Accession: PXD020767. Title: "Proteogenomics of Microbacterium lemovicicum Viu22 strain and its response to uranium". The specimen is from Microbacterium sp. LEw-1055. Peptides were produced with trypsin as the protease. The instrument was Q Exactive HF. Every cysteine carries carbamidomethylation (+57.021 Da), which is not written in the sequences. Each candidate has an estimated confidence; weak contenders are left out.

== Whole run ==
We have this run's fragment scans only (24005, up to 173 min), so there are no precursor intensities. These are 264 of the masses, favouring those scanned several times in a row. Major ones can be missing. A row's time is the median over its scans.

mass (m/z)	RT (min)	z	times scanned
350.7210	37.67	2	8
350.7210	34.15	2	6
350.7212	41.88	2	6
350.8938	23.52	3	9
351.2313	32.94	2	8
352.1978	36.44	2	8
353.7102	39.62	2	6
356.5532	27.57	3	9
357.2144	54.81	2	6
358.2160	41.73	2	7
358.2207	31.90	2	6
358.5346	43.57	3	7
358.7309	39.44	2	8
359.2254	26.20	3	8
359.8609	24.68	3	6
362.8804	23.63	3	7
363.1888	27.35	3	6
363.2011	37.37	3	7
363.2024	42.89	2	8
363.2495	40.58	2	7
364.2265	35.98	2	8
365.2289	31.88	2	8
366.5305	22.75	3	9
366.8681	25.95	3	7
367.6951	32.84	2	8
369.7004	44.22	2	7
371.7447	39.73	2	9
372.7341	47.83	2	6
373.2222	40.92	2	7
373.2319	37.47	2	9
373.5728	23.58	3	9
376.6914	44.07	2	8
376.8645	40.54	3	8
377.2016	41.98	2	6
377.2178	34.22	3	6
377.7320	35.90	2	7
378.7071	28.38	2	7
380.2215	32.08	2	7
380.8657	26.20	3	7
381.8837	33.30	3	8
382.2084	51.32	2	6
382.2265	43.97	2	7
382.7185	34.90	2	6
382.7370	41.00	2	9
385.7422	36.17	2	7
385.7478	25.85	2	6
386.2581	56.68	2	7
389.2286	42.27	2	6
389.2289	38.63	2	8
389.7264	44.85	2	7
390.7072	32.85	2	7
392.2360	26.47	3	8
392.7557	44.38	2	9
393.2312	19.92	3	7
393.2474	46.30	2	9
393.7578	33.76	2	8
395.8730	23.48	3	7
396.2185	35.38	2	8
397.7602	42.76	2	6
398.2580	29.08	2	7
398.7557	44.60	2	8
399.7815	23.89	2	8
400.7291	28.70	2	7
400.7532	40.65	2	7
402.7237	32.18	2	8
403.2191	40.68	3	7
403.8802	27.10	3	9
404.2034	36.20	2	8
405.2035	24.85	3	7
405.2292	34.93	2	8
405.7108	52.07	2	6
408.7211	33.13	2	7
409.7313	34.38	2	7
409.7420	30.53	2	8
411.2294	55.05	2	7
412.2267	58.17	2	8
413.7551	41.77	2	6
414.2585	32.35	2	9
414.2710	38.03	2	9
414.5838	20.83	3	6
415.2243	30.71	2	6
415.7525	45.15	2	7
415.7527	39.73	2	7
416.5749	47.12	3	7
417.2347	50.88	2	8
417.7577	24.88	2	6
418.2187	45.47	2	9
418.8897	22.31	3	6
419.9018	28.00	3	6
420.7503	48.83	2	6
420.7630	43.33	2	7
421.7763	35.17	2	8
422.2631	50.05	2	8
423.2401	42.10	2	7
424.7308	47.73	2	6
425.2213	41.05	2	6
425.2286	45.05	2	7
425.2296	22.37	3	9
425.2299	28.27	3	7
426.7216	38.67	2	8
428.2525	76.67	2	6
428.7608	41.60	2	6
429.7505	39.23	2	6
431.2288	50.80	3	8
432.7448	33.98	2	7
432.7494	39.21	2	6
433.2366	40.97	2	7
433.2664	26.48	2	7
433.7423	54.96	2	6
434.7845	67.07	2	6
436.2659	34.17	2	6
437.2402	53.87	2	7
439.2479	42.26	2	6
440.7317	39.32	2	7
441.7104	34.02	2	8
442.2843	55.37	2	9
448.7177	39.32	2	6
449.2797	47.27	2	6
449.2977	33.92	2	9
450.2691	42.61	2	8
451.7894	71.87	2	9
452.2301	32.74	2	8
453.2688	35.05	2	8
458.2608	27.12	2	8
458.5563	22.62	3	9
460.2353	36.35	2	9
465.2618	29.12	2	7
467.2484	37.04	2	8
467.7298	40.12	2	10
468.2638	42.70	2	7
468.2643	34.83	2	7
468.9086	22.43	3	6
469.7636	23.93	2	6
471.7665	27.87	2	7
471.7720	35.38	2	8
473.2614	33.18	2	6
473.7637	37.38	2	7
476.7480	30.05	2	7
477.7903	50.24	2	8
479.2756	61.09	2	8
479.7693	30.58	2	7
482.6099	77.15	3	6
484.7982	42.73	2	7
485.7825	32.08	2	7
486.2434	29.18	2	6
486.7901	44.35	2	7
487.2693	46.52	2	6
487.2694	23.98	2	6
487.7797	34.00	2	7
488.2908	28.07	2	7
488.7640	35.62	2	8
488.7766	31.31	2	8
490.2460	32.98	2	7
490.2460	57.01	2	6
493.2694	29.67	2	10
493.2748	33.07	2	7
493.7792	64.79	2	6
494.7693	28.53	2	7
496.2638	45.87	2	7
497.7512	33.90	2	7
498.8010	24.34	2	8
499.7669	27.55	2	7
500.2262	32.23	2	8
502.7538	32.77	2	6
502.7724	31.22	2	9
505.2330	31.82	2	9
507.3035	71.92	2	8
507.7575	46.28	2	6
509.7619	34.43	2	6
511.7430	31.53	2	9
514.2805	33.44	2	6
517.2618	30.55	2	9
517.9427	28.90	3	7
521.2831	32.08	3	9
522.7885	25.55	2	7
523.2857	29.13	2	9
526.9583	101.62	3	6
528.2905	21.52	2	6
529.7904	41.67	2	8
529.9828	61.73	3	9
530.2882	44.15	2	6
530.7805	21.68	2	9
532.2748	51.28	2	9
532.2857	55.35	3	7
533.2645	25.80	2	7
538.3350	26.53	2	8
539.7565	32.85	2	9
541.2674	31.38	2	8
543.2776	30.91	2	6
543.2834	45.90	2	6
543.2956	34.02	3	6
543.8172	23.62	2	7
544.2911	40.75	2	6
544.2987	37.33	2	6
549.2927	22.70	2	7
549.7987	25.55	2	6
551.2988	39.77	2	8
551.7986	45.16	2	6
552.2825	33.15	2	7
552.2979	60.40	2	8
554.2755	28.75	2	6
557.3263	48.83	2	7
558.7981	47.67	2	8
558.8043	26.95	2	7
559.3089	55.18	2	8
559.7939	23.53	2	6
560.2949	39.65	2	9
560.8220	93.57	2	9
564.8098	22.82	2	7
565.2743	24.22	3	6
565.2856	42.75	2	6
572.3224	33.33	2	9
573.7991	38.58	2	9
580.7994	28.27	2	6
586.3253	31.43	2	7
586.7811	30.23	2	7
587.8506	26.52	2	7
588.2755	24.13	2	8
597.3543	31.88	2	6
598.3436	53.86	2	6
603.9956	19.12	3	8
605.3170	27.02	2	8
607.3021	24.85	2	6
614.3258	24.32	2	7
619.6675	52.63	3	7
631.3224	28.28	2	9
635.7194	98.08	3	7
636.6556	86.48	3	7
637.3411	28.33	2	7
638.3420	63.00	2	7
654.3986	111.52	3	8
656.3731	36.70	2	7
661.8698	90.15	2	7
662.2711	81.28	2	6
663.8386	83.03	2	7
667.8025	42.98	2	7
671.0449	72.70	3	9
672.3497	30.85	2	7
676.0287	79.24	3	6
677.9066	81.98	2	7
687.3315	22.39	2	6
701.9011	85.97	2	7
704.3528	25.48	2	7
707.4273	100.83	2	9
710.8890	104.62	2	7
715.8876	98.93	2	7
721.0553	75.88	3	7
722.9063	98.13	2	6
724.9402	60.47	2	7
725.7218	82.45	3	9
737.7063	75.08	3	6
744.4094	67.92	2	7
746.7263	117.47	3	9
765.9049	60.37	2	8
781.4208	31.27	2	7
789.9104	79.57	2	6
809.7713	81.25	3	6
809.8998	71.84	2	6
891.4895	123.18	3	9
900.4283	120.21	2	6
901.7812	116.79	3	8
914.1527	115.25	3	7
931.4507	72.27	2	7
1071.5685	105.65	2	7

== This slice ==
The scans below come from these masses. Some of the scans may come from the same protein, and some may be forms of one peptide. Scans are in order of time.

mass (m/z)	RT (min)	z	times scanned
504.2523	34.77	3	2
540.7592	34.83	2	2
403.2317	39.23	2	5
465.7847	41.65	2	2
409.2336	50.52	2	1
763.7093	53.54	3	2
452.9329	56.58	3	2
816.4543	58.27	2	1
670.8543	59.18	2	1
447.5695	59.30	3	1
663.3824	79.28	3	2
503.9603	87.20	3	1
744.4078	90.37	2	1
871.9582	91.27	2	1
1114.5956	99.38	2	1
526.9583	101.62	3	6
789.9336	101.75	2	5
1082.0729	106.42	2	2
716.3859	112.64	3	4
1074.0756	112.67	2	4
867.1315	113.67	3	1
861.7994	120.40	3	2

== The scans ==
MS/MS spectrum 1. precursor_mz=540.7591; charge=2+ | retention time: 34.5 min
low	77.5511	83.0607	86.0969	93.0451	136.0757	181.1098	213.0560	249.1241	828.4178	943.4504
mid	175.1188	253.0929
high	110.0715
Best candidate: HDTFLYER
ID confidence: probable, 90%
Protein: DNA gyrase subunit B (gyrB, A0A4Y3QPB6, Microbacterium testaceum)
Peak assignments: Imm-L/I 86.0969 | Imm-H 110.0715 | Imm-Y 136.0757 | y1 175.1188 | int(TF) 249.1241 | b2 253.0929 | y6 828.4178 | y7 943.4504

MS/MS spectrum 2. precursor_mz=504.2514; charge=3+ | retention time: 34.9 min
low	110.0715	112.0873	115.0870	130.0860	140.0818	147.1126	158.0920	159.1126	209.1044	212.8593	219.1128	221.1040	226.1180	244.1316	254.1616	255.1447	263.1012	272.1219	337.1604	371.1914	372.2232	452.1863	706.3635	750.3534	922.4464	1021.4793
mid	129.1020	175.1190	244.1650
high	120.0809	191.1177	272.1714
Best candidate: AFDGVVAQHAQDPR
ID confidence: probable, 90%
Peak assignments: Imm-H 110.0715 | Imm-R-NH3 112.0873 | Imm-F 120.0809 | y1-NH3 158.0920 | y1 175.1190 | a2 191.1177 | int(HA) 209.1044 | b2 219.1128 | y2-H2O 254.1616 | y2-NH3 255.1447 | int(FD) 263.1012 | int(DGV) 272.1219 | y2 272.1714 | int(AQH) 337.1604 | int(DGVV) 371.1914 | int(HAQD) 452.1863 | y8 922.4464

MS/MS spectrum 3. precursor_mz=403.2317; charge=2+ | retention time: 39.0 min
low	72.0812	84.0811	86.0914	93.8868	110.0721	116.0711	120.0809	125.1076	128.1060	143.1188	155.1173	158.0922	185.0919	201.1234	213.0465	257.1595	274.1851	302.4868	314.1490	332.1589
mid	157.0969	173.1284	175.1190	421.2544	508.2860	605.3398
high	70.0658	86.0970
Best candidate: LSPSFVR
ID confidence: secure, 99%
Peak assignments: Imm-P 70.0658 | Imm-V 72.0812 | Imm-L/I 86.0970 | Imm-F 120.0809 | int(SP-CO) 157.0969 | y1-NH3 158.0922 | a2 173.1284 | y1 175.1190 | int(SP) 185.0919 | b2 201.1234 | y2-NH3 257.1595 | y2 274.1851 | int(PSF-H2O) 314.1490 | int(PSF) 332.1589 | y3 421.2544 | y4 508.2860 | y5 605.3398

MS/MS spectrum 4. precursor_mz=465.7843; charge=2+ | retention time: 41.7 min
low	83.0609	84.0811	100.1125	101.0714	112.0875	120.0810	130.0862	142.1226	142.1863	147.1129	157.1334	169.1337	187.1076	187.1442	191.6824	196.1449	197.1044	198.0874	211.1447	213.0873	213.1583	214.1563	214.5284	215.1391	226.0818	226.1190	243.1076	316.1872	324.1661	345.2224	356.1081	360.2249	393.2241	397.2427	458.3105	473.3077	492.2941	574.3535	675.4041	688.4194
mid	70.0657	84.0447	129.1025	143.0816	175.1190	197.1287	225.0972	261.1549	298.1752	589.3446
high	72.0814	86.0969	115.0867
Best candidate: AALTTLVNK
ID confidence: secure, 99%
Protein: a variant or close relative of DNA gyrase subunit B (gyrB, A0A4Y3QPB6, Microbacterium testaceum)
Peak assignments: Imm-V 72.0814 | Imm-K-NH3 84.0811 | Imm-L/I 86.0969 | a2 115.0867 | y1-H2O 129.1025 | y1-NH3 130.0862 | b2 143.0816 | y1 147.1129 | int(LT-CO) 187.1442 | int(LT-H2O) 197.1287 | int(LV) 213.1583 | int(LT) 215.1391 | y2 261.1549 | int(LTT-H2O) 298.1752 | int(LTT) 316.1872 | y3 360.2249 | y4 473.3077 | y5 574.3535 | y6 675.4041
Probable second peptide in the scan: QNVPVFAR (2+, m/z 465.76): y1 175.1190 | b2 243.1076 | y3 393.2241 | y4 492.2941 | y5 589.3446 | y6 688.4194

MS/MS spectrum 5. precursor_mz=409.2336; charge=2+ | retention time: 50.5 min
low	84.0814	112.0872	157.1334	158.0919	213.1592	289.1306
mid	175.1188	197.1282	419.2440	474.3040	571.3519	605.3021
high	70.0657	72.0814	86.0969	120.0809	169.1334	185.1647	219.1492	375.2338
Best candidate: LVADLMR
ID confidence: favoured, 80%
Other candidates: other [outside chance, 20%]
Peak assignments: Imm-V 72.0814 | Imm-L/I 86.0969 | Imm-R-NH3 112.0872 | y1-NH3 158.0919 | y1 175.1188 | a2 185.1647 | b2 213.1592 | y2-NH3 289.1306 | y3 419.2440 | y5 605.3021

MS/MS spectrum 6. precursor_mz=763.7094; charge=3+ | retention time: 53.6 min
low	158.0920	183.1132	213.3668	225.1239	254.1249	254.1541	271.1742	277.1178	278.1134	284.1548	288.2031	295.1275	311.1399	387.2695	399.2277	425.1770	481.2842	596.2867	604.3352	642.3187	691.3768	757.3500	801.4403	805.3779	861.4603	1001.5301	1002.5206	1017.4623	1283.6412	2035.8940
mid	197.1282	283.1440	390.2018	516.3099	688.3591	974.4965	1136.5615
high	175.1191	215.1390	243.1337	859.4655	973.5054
Best candidate: ELENRYPDRDAEIGDEVLR
ID confidence: secure, 99%
Peak assignments: y1-NH3 158.0920 | y1 175.1191 | a2 215.1390 | b2-H2O 225.1239 | b2 243.1337 | y2-NH3 271.1742 | y2 288.2031 | y3 387.2695 | y4 516.3099 | b5 642.3187 | y6 688.3591 | y7 801.4403 | b6 805.3779 | y9 1001.5301 | b8 1017.4623

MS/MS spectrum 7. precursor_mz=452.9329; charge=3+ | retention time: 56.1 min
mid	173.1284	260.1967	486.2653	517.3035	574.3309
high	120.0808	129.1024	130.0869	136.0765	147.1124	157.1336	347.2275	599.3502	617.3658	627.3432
Best candidate: LDRELIGNVSLK
ID confidence: favoured, 70%
Other candidates: LDRELIGNVSIK [outside chance, 20%]
The I/L forms fit the peaks equally well.
Protein: a variant or close relative of Translational GTPase TypA (typA, A0ACD4B2Q7, Microbacterium maritypicum)
Peak assignments (first sequence): y1-H2O 129.1024 | y1-NH3 130.0869 | y1 147.1124 | y2 260.1967 | y3 347.2275 | y6-H2O 599.3502 | y6 617.3658 | b5 627.3432

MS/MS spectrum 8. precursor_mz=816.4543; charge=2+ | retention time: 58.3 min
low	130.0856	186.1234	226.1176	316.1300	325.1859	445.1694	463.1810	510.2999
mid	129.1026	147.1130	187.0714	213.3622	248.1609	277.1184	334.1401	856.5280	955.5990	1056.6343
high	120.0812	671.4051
Best candidate: EGFELTVGKPQVVTK
ID confidence: secure, 99%
Protein: Translational GTPase TypA (typA, A0ACD4B2Q7, Microbacterium maritypicum)
Peak assignments: Imm-F 120.0812 | y1-H2O 129.1026 | y1-NH3 130.0856 | y1 147.1130 | int(GK) 186.1234 | b2 187.0714 | int(PQ) 226.1176 | y2 248.1609 | int(FE) 277.1184 | b3-H2O 316.1300 | int(PQV) 325.1859 | b3 334.1401 | b4-H2O 445.1694 | b4 463.1810 | y6 671.4051 | y8 856.5280 | y9 955.5990 | y10 1056.6343

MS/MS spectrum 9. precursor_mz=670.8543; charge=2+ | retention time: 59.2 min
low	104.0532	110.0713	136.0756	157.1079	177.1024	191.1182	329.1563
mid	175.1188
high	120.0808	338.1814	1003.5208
Best candidate: RGDVTFIVDYR
ID confidence: probable, 90%
Peak assignments: Imm-F 120.0808 | Imm-Y 136.0756 | y1-H2O 157.1079 | y1 175.1188 | b3 329.1563 | y2 338.1814 | b9 1003.5208

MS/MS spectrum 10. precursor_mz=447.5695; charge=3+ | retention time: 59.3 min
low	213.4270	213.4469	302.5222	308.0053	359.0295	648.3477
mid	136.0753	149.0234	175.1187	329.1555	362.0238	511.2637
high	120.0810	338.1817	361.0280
Same neutral mass as scan 9, at another charge and at about the same time. The peaks in common include that scan's b3, y1 and y2.
Best candidate: RGDVTFIVDYR
ID confidence: probable, 90%
Peak assignments: Imm-F 120.0810 | Imm-Y 136.0753 | y1 175.1187 | b3 329.1555 | y2 338.1817 | b5-H2O 511.2637 | y5-NH3 648.3477

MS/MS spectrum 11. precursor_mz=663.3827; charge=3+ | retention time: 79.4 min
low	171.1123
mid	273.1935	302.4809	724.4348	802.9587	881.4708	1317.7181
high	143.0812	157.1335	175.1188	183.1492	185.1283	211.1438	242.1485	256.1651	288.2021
Best candidate: AALQPLAGGLTDRPPIELR
ID confidence: probable, 90%
Peak assignments: b2 143.0812 | int(AL-CO) 157.1335 | int(GL) 171.1123 | y1 175.1188 | int(PL-CO) 183.1492 | int(AL) 185.1283 | int(PL) 211.1438 | int(LQ) 242.1485 | b3 256.1651 | y2 288.2021 | y6 724.4348 | y15^2 802.9587

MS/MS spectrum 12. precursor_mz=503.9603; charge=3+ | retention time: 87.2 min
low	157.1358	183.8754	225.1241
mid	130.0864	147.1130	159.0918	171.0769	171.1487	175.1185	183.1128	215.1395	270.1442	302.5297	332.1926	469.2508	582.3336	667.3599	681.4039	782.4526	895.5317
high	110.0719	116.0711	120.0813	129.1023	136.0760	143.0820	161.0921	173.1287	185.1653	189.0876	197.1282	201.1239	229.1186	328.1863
Best candidate: STVEVVLTVLHAGGK
ID confidence: secure, 99%
Protein: DNA gyrase subunit B (gyrB, A0A4Y3QPB6, Microbacterium testaceum)
Peak assignments: Imm-H 110.0719 | y1-H2O 129.1023 | y1-NH3 130.0864 | y1 147.1130 | a2 161.0921 | b2-H2O 171.0769 | b2 189.0876 | b3-H2O 270.1442 | int(VEV) 328.1863 | y4 332.1926 | y5 469.2508 | y6 582.3336 | y7 681.4039 | y8 782.4526 | y9 895.5317

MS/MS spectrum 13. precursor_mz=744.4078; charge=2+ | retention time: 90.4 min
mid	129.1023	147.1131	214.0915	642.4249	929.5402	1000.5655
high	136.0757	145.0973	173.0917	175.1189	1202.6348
Best candidate: TALSDAATDLQLIR
ID confidence: probable, 90%
Peak assignments: a2 145.0973 | b2 173.0917 | y1 175.1189 | y5 642.4249 | y8 929.5402 | y9 1000.5655 | y11 1202.6348

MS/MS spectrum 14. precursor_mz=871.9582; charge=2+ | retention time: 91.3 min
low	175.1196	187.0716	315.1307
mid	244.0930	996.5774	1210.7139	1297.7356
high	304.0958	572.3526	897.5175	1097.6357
Best candidate: MGDAASLTVPLDVQIGR
ID confidence: secure, 99%
Peak assignments: y1 175.1196 | int(DA) 187.0716 | int(GDA) 244.0930 | b3 304.0958 | int(GDAA) 315.1307 | y5 572.3526 | y8 897.5175 | y9 996.5774 | y10 1097.6357 | y11 1210.7139 | y12 1297.7356

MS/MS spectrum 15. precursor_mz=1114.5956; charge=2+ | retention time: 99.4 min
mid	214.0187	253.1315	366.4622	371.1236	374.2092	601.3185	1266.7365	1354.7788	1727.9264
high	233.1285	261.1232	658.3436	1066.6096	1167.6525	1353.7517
Best candidate: LDDGTPYISVTPVLVGPEEVK
ID confidence: probable, 90%
Peak assignments: int(PY-CO) 233.1285 | int(PY) 261.1232 | int(PYI) 374.2092 | y5 601.3185 | y6 658.3436 | y10 1066.6096 | y11 1167.6525 | y12 1266.7365 | y13 1353.7517

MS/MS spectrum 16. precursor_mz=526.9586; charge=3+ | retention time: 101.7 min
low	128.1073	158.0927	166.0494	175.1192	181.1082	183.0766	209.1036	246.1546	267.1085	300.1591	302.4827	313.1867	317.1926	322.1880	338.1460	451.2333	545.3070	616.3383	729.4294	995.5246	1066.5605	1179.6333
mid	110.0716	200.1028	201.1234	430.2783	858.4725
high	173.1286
Best candidate: SIAQIAHEIADLAAR
ID confidence: secure, 99%
Peak assignments: Imm-H 110.0716 | y1-NH3 158.0927 | a2 173.1286 | y1 175.1192 | int(AH-CO) 181.1082 | int(AQ) 200.1028 | b2 201.1234 | int(AH) 209.1036 | y2 246.1546 | int(HE) 267.1085 | y6-NH3^2 300.1591 | int(IAQ) 313.1867 | y3 317.1926 | int(IAH) 322.1880 | int(AHE) 338.1460 | y4 430.2783 | int(IAHE) 451.2333 | y5 545.3070 | y6 616.3383 | y7 729.4294 | y8 858.4725 | y9 995.5246 | y10 1066.5605 | y11 1179.6333

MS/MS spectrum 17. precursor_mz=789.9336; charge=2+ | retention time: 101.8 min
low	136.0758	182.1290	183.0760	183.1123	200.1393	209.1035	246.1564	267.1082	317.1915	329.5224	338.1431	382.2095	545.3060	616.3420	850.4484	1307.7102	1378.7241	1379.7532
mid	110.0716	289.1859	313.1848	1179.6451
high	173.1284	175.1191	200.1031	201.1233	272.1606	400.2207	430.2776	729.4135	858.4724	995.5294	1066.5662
The same neutral mass as scan 16, in a different charge state and at about the same time. The peaks in common include that scan's y3, y4, y5, y6, y8, y9, y10 and y11.
Best candidate: SIAQIAHEIADLAAR
ID confidence: secure, 99%
Peak assignments: Imm-H 110.0716 | a2 173.1284 | y1 175.1191 | b2-H2O 183.1123 | int(AQ) 200.1031 | b2 201.1233 | int(AH) 209.1035 | y2 246.1564 | int(HE) 267.1082 | b3 272.1606 | int(IAQ) 313.1848 | y3 317.1915 | b4-H2O 382.2095 | b4 400.2207 | y4 430.2776 | y5 545.3060 | y6 616.3420 | b8 850.4484 | y8 858.4724 | y9 995.5294 | y10 1066.5662 | y11 1179.6451 | y12 1307.7102

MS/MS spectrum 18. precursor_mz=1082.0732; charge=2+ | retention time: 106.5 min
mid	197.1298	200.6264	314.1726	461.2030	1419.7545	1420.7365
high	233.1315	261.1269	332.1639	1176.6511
Best candidate: M(+15.99)LAELAVNEPATFASLVATAK
ID confidence: probable, 90%
Peak assignments: b2-CH4SO 197.1298 | a2 233.1315 | b2 261.1269 | int(LAE) 314.1726 | b3 332.1639 | b4 461.2030 | y12 1176.6511 | y14 1419.7545

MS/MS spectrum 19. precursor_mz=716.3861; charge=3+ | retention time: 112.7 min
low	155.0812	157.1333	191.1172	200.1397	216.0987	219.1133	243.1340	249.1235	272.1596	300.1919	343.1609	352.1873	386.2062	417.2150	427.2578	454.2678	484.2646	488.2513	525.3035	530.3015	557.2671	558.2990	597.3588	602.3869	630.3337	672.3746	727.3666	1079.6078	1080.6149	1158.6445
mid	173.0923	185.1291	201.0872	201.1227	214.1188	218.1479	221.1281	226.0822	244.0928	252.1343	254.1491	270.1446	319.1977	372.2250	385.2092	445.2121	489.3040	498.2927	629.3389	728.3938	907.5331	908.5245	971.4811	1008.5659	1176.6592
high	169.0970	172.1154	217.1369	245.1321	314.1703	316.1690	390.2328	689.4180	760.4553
Relative to scan 18, this peptide measures about 16.00 Da lighter. Shared peaks include that scan's y12. Moved by the same mass: that scan's b2 to 245.1321, b3 to 316.1690, b4 to 445.2121.
Best candidate: MLAELAVNEPATFASLVATAK
ID confidence: secure, 99%
Peak assignments: int(AT-H2O) 155.0812 | int(LA-CO) 157.1333 | int(PA) 169.0970 | int(AT) 173.0923 | int(LA) 185.1291 | int(FA-CO) 191.1172 | y2-H2O 200.1397 | int(AE) 201.0872 | y2-NH3 201.1227 | int(VN) 214.1188 | int(NE-CO) 216.0987 | a2 217.1369 | y2 218.1479 | int(FA) 219.1133 | int(TF-CO) 221.1281 | int(NE-H2O) 226.0822 | int(EL) 243.1340 | int(NE) 244.0928 | b2 245.1321 | int(TF) 249.1235 | int(PAT-H2O) 252.1343 | int(ASL-H2O) 254.1491 | int(PAT) 270.1446 | int(ASL) 272.1596 | int(SLV) 300.1919 | int(LAE) 314.1703 | b3 316.1690 | y3 319.1977 | int(VNE) 343.1609 | y4-H2O 372.2250 | int(AELA) 385.2092 | y4 390.2328 | a4 417.2150 | int(LAEL) 427.2578 | b4 445.2121 | y9^2 454.2678 | int(PATFA) 488.2513 | y5 489.3040 | a5 530.3015 | b5 558.2990 | y6 602.3869 | b6 629.3389 | y7 689.4180 | b7 728.3938 | y8 760.4553 | y9 907.5331 | b9 971.4811 | y10 1008.5659 | y11 1079.6078 | y12-H2O 1158.6445 | y12 1176.6592

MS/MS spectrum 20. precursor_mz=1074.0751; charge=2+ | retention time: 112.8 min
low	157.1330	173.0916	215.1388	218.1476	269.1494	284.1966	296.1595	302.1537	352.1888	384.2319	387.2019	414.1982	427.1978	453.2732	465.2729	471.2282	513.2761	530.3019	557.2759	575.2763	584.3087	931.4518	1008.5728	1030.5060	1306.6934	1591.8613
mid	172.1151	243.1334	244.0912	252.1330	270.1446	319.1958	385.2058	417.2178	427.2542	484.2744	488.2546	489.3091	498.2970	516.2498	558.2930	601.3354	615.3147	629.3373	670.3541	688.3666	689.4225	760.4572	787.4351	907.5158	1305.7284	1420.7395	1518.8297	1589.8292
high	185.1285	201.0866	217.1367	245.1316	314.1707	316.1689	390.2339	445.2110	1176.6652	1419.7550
The same neutral mass as scan 19, at another charge and at about the same time. Recurring here: scan 19's y3, y4, y5, y7, y8, y9, y10 and y12.
Best candidate: MLAELAVNEPATFASLVATAK
ID confidence: secure, 99%
Peak assignments: int(LA-CO) 157.1330 | int(AT) 173.0916 | int(LA) 185.1285 | int(AE) 201.0866 | int(EL-CO) 215.1388 | a2 217.1367 | y2 218.1476 | int(EL) 243.1334 | int(NE) 244.0912 | b2 245.1316 | int(PAT-H2O) 252.1330 | int(PAT) 270.1446 | int(LAV) 284.1966 | int(LAE-H2O) 296.1595 | int(LAE) 314.1707 | b3 316.1689 | y3 319.1958 | int(AELA) 385.2058 | y4 390.2339 | int(AVNE) 414.1982 | a4 417.2178 | b4-H2O 427.1978 | int(LAEL) 427.2542 | b4 445.2110 | y5 489.3091 | a5 530.3019 | b5 558.2930 | a6 601.3354 | b6 629.3373 | y7 689.4225 | y8 760.4572 | y9 907.5158 | y10 1008.5728 | y12 1176.6652 | y13 1305.7284 | y14 1419.7550 | y15 1518.8297 | y16 1589.8292

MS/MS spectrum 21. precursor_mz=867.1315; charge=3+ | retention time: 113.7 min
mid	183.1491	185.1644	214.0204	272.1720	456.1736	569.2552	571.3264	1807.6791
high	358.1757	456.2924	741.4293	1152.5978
Best candidate: IVPVPDDQLPLM(+15.99)LPDAQGLDLAPR
ID confidence: uncertain, 60%
Other candidates: other [uncertain, 40%]
Peak assignments: a2 185.1644 | y2 272.1720 | int(PDDQ) 456.1736 | y4 456.2924 | int(PDDQL) 569.2552 | y5 571.3264 | y7 741.4293 | y11 1152.5978

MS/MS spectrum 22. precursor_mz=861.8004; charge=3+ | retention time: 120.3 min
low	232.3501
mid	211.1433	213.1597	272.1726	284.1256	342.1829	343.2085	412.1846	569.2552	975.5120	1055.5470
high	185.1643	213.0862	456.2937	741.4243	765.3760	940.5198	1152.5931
Best candidate: IVPVPDDQLPLMLPDAQGLDLAPR
ID confidence: probable, 90%
Peak assignments: a2 185.1643 | int(LP) 211.1433 | int(PD) 213.0862 | b2 213.1597 | y2 272.1726 | int(PDA) 284.1256 | int(PLM) 342.1829 | y3 343.2085 | int(PDAQ) 412.1846 | y4 456.2937 | int(PDDQL) 569.2552 | y7 741.4243 | y9 940.5198 | y10 1055.5470 | y11 1152.5931

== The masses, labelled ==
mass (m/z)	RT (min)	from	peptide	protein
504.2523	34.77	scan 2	AFDGVVAQHAQDPR	-
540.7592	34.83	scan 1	HDTFLYER	gyrB
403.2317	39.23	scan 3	LSPSFVR	-
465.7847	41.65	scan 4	AALTTLVNK	a variant or close relative of gyrB
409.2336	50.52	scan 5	LVADLMR (uncertain)	-
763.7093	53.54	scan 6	ELENRYPDRDAEIGDEVLR	-
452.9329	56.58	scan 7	LDRELIGNVSLK (I or L uncertain)	a variant or close relative of typA
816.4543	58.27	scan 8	EGFELTVGKPQVVTK	typA
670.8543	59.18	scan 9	RGDVTFIVDYR	-
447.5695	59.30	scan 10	RGDVTFIVDYR	-
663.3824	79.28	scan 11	AALQPLAGGLTDRPPIELR	-
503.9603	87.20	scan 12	STVEVVLTVLHAGGK	gyrB
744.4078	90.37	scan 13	TALSDAATDLQLIR	-
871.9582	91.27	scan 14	MGDAASLTVPLDVQIGR	-
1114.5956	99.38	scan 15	LDDGTPYISVTPVLVGPEEVK	-
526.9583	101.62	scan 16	SIAQIAHEIADLAAR	-
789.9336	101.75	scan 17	SIAQIAHEIADLAAR	-
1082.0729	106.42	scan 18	M(+15.99)LAELAVNEPATFASLVATAK	-
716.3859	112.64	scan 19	MLAELAVNEPATFASLVATAK	-
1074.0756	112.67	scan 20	MLAELAVNEPATFASLVATAK	-
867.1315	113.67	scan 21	IVPVPDDQLPLM(+15.99)LPDAQGLDLAPR (uncertain)	-
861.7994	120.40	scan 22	IVPVPDDQLPLMLPDAQGLDLAPR	-

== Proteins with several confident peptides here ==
- Scans 1, 4 and 12: 3 peptides of DNA gyrase subunit B (gyrB, A0A4Y3QPB6, Microbacterium testaceum) or of its close relatives.
- Scans 7 and 8: 2 peptides of Translational GTPase TypA (typA, A0ACD4B2Q7, Microbacterium maritypicum) or of its close relatives.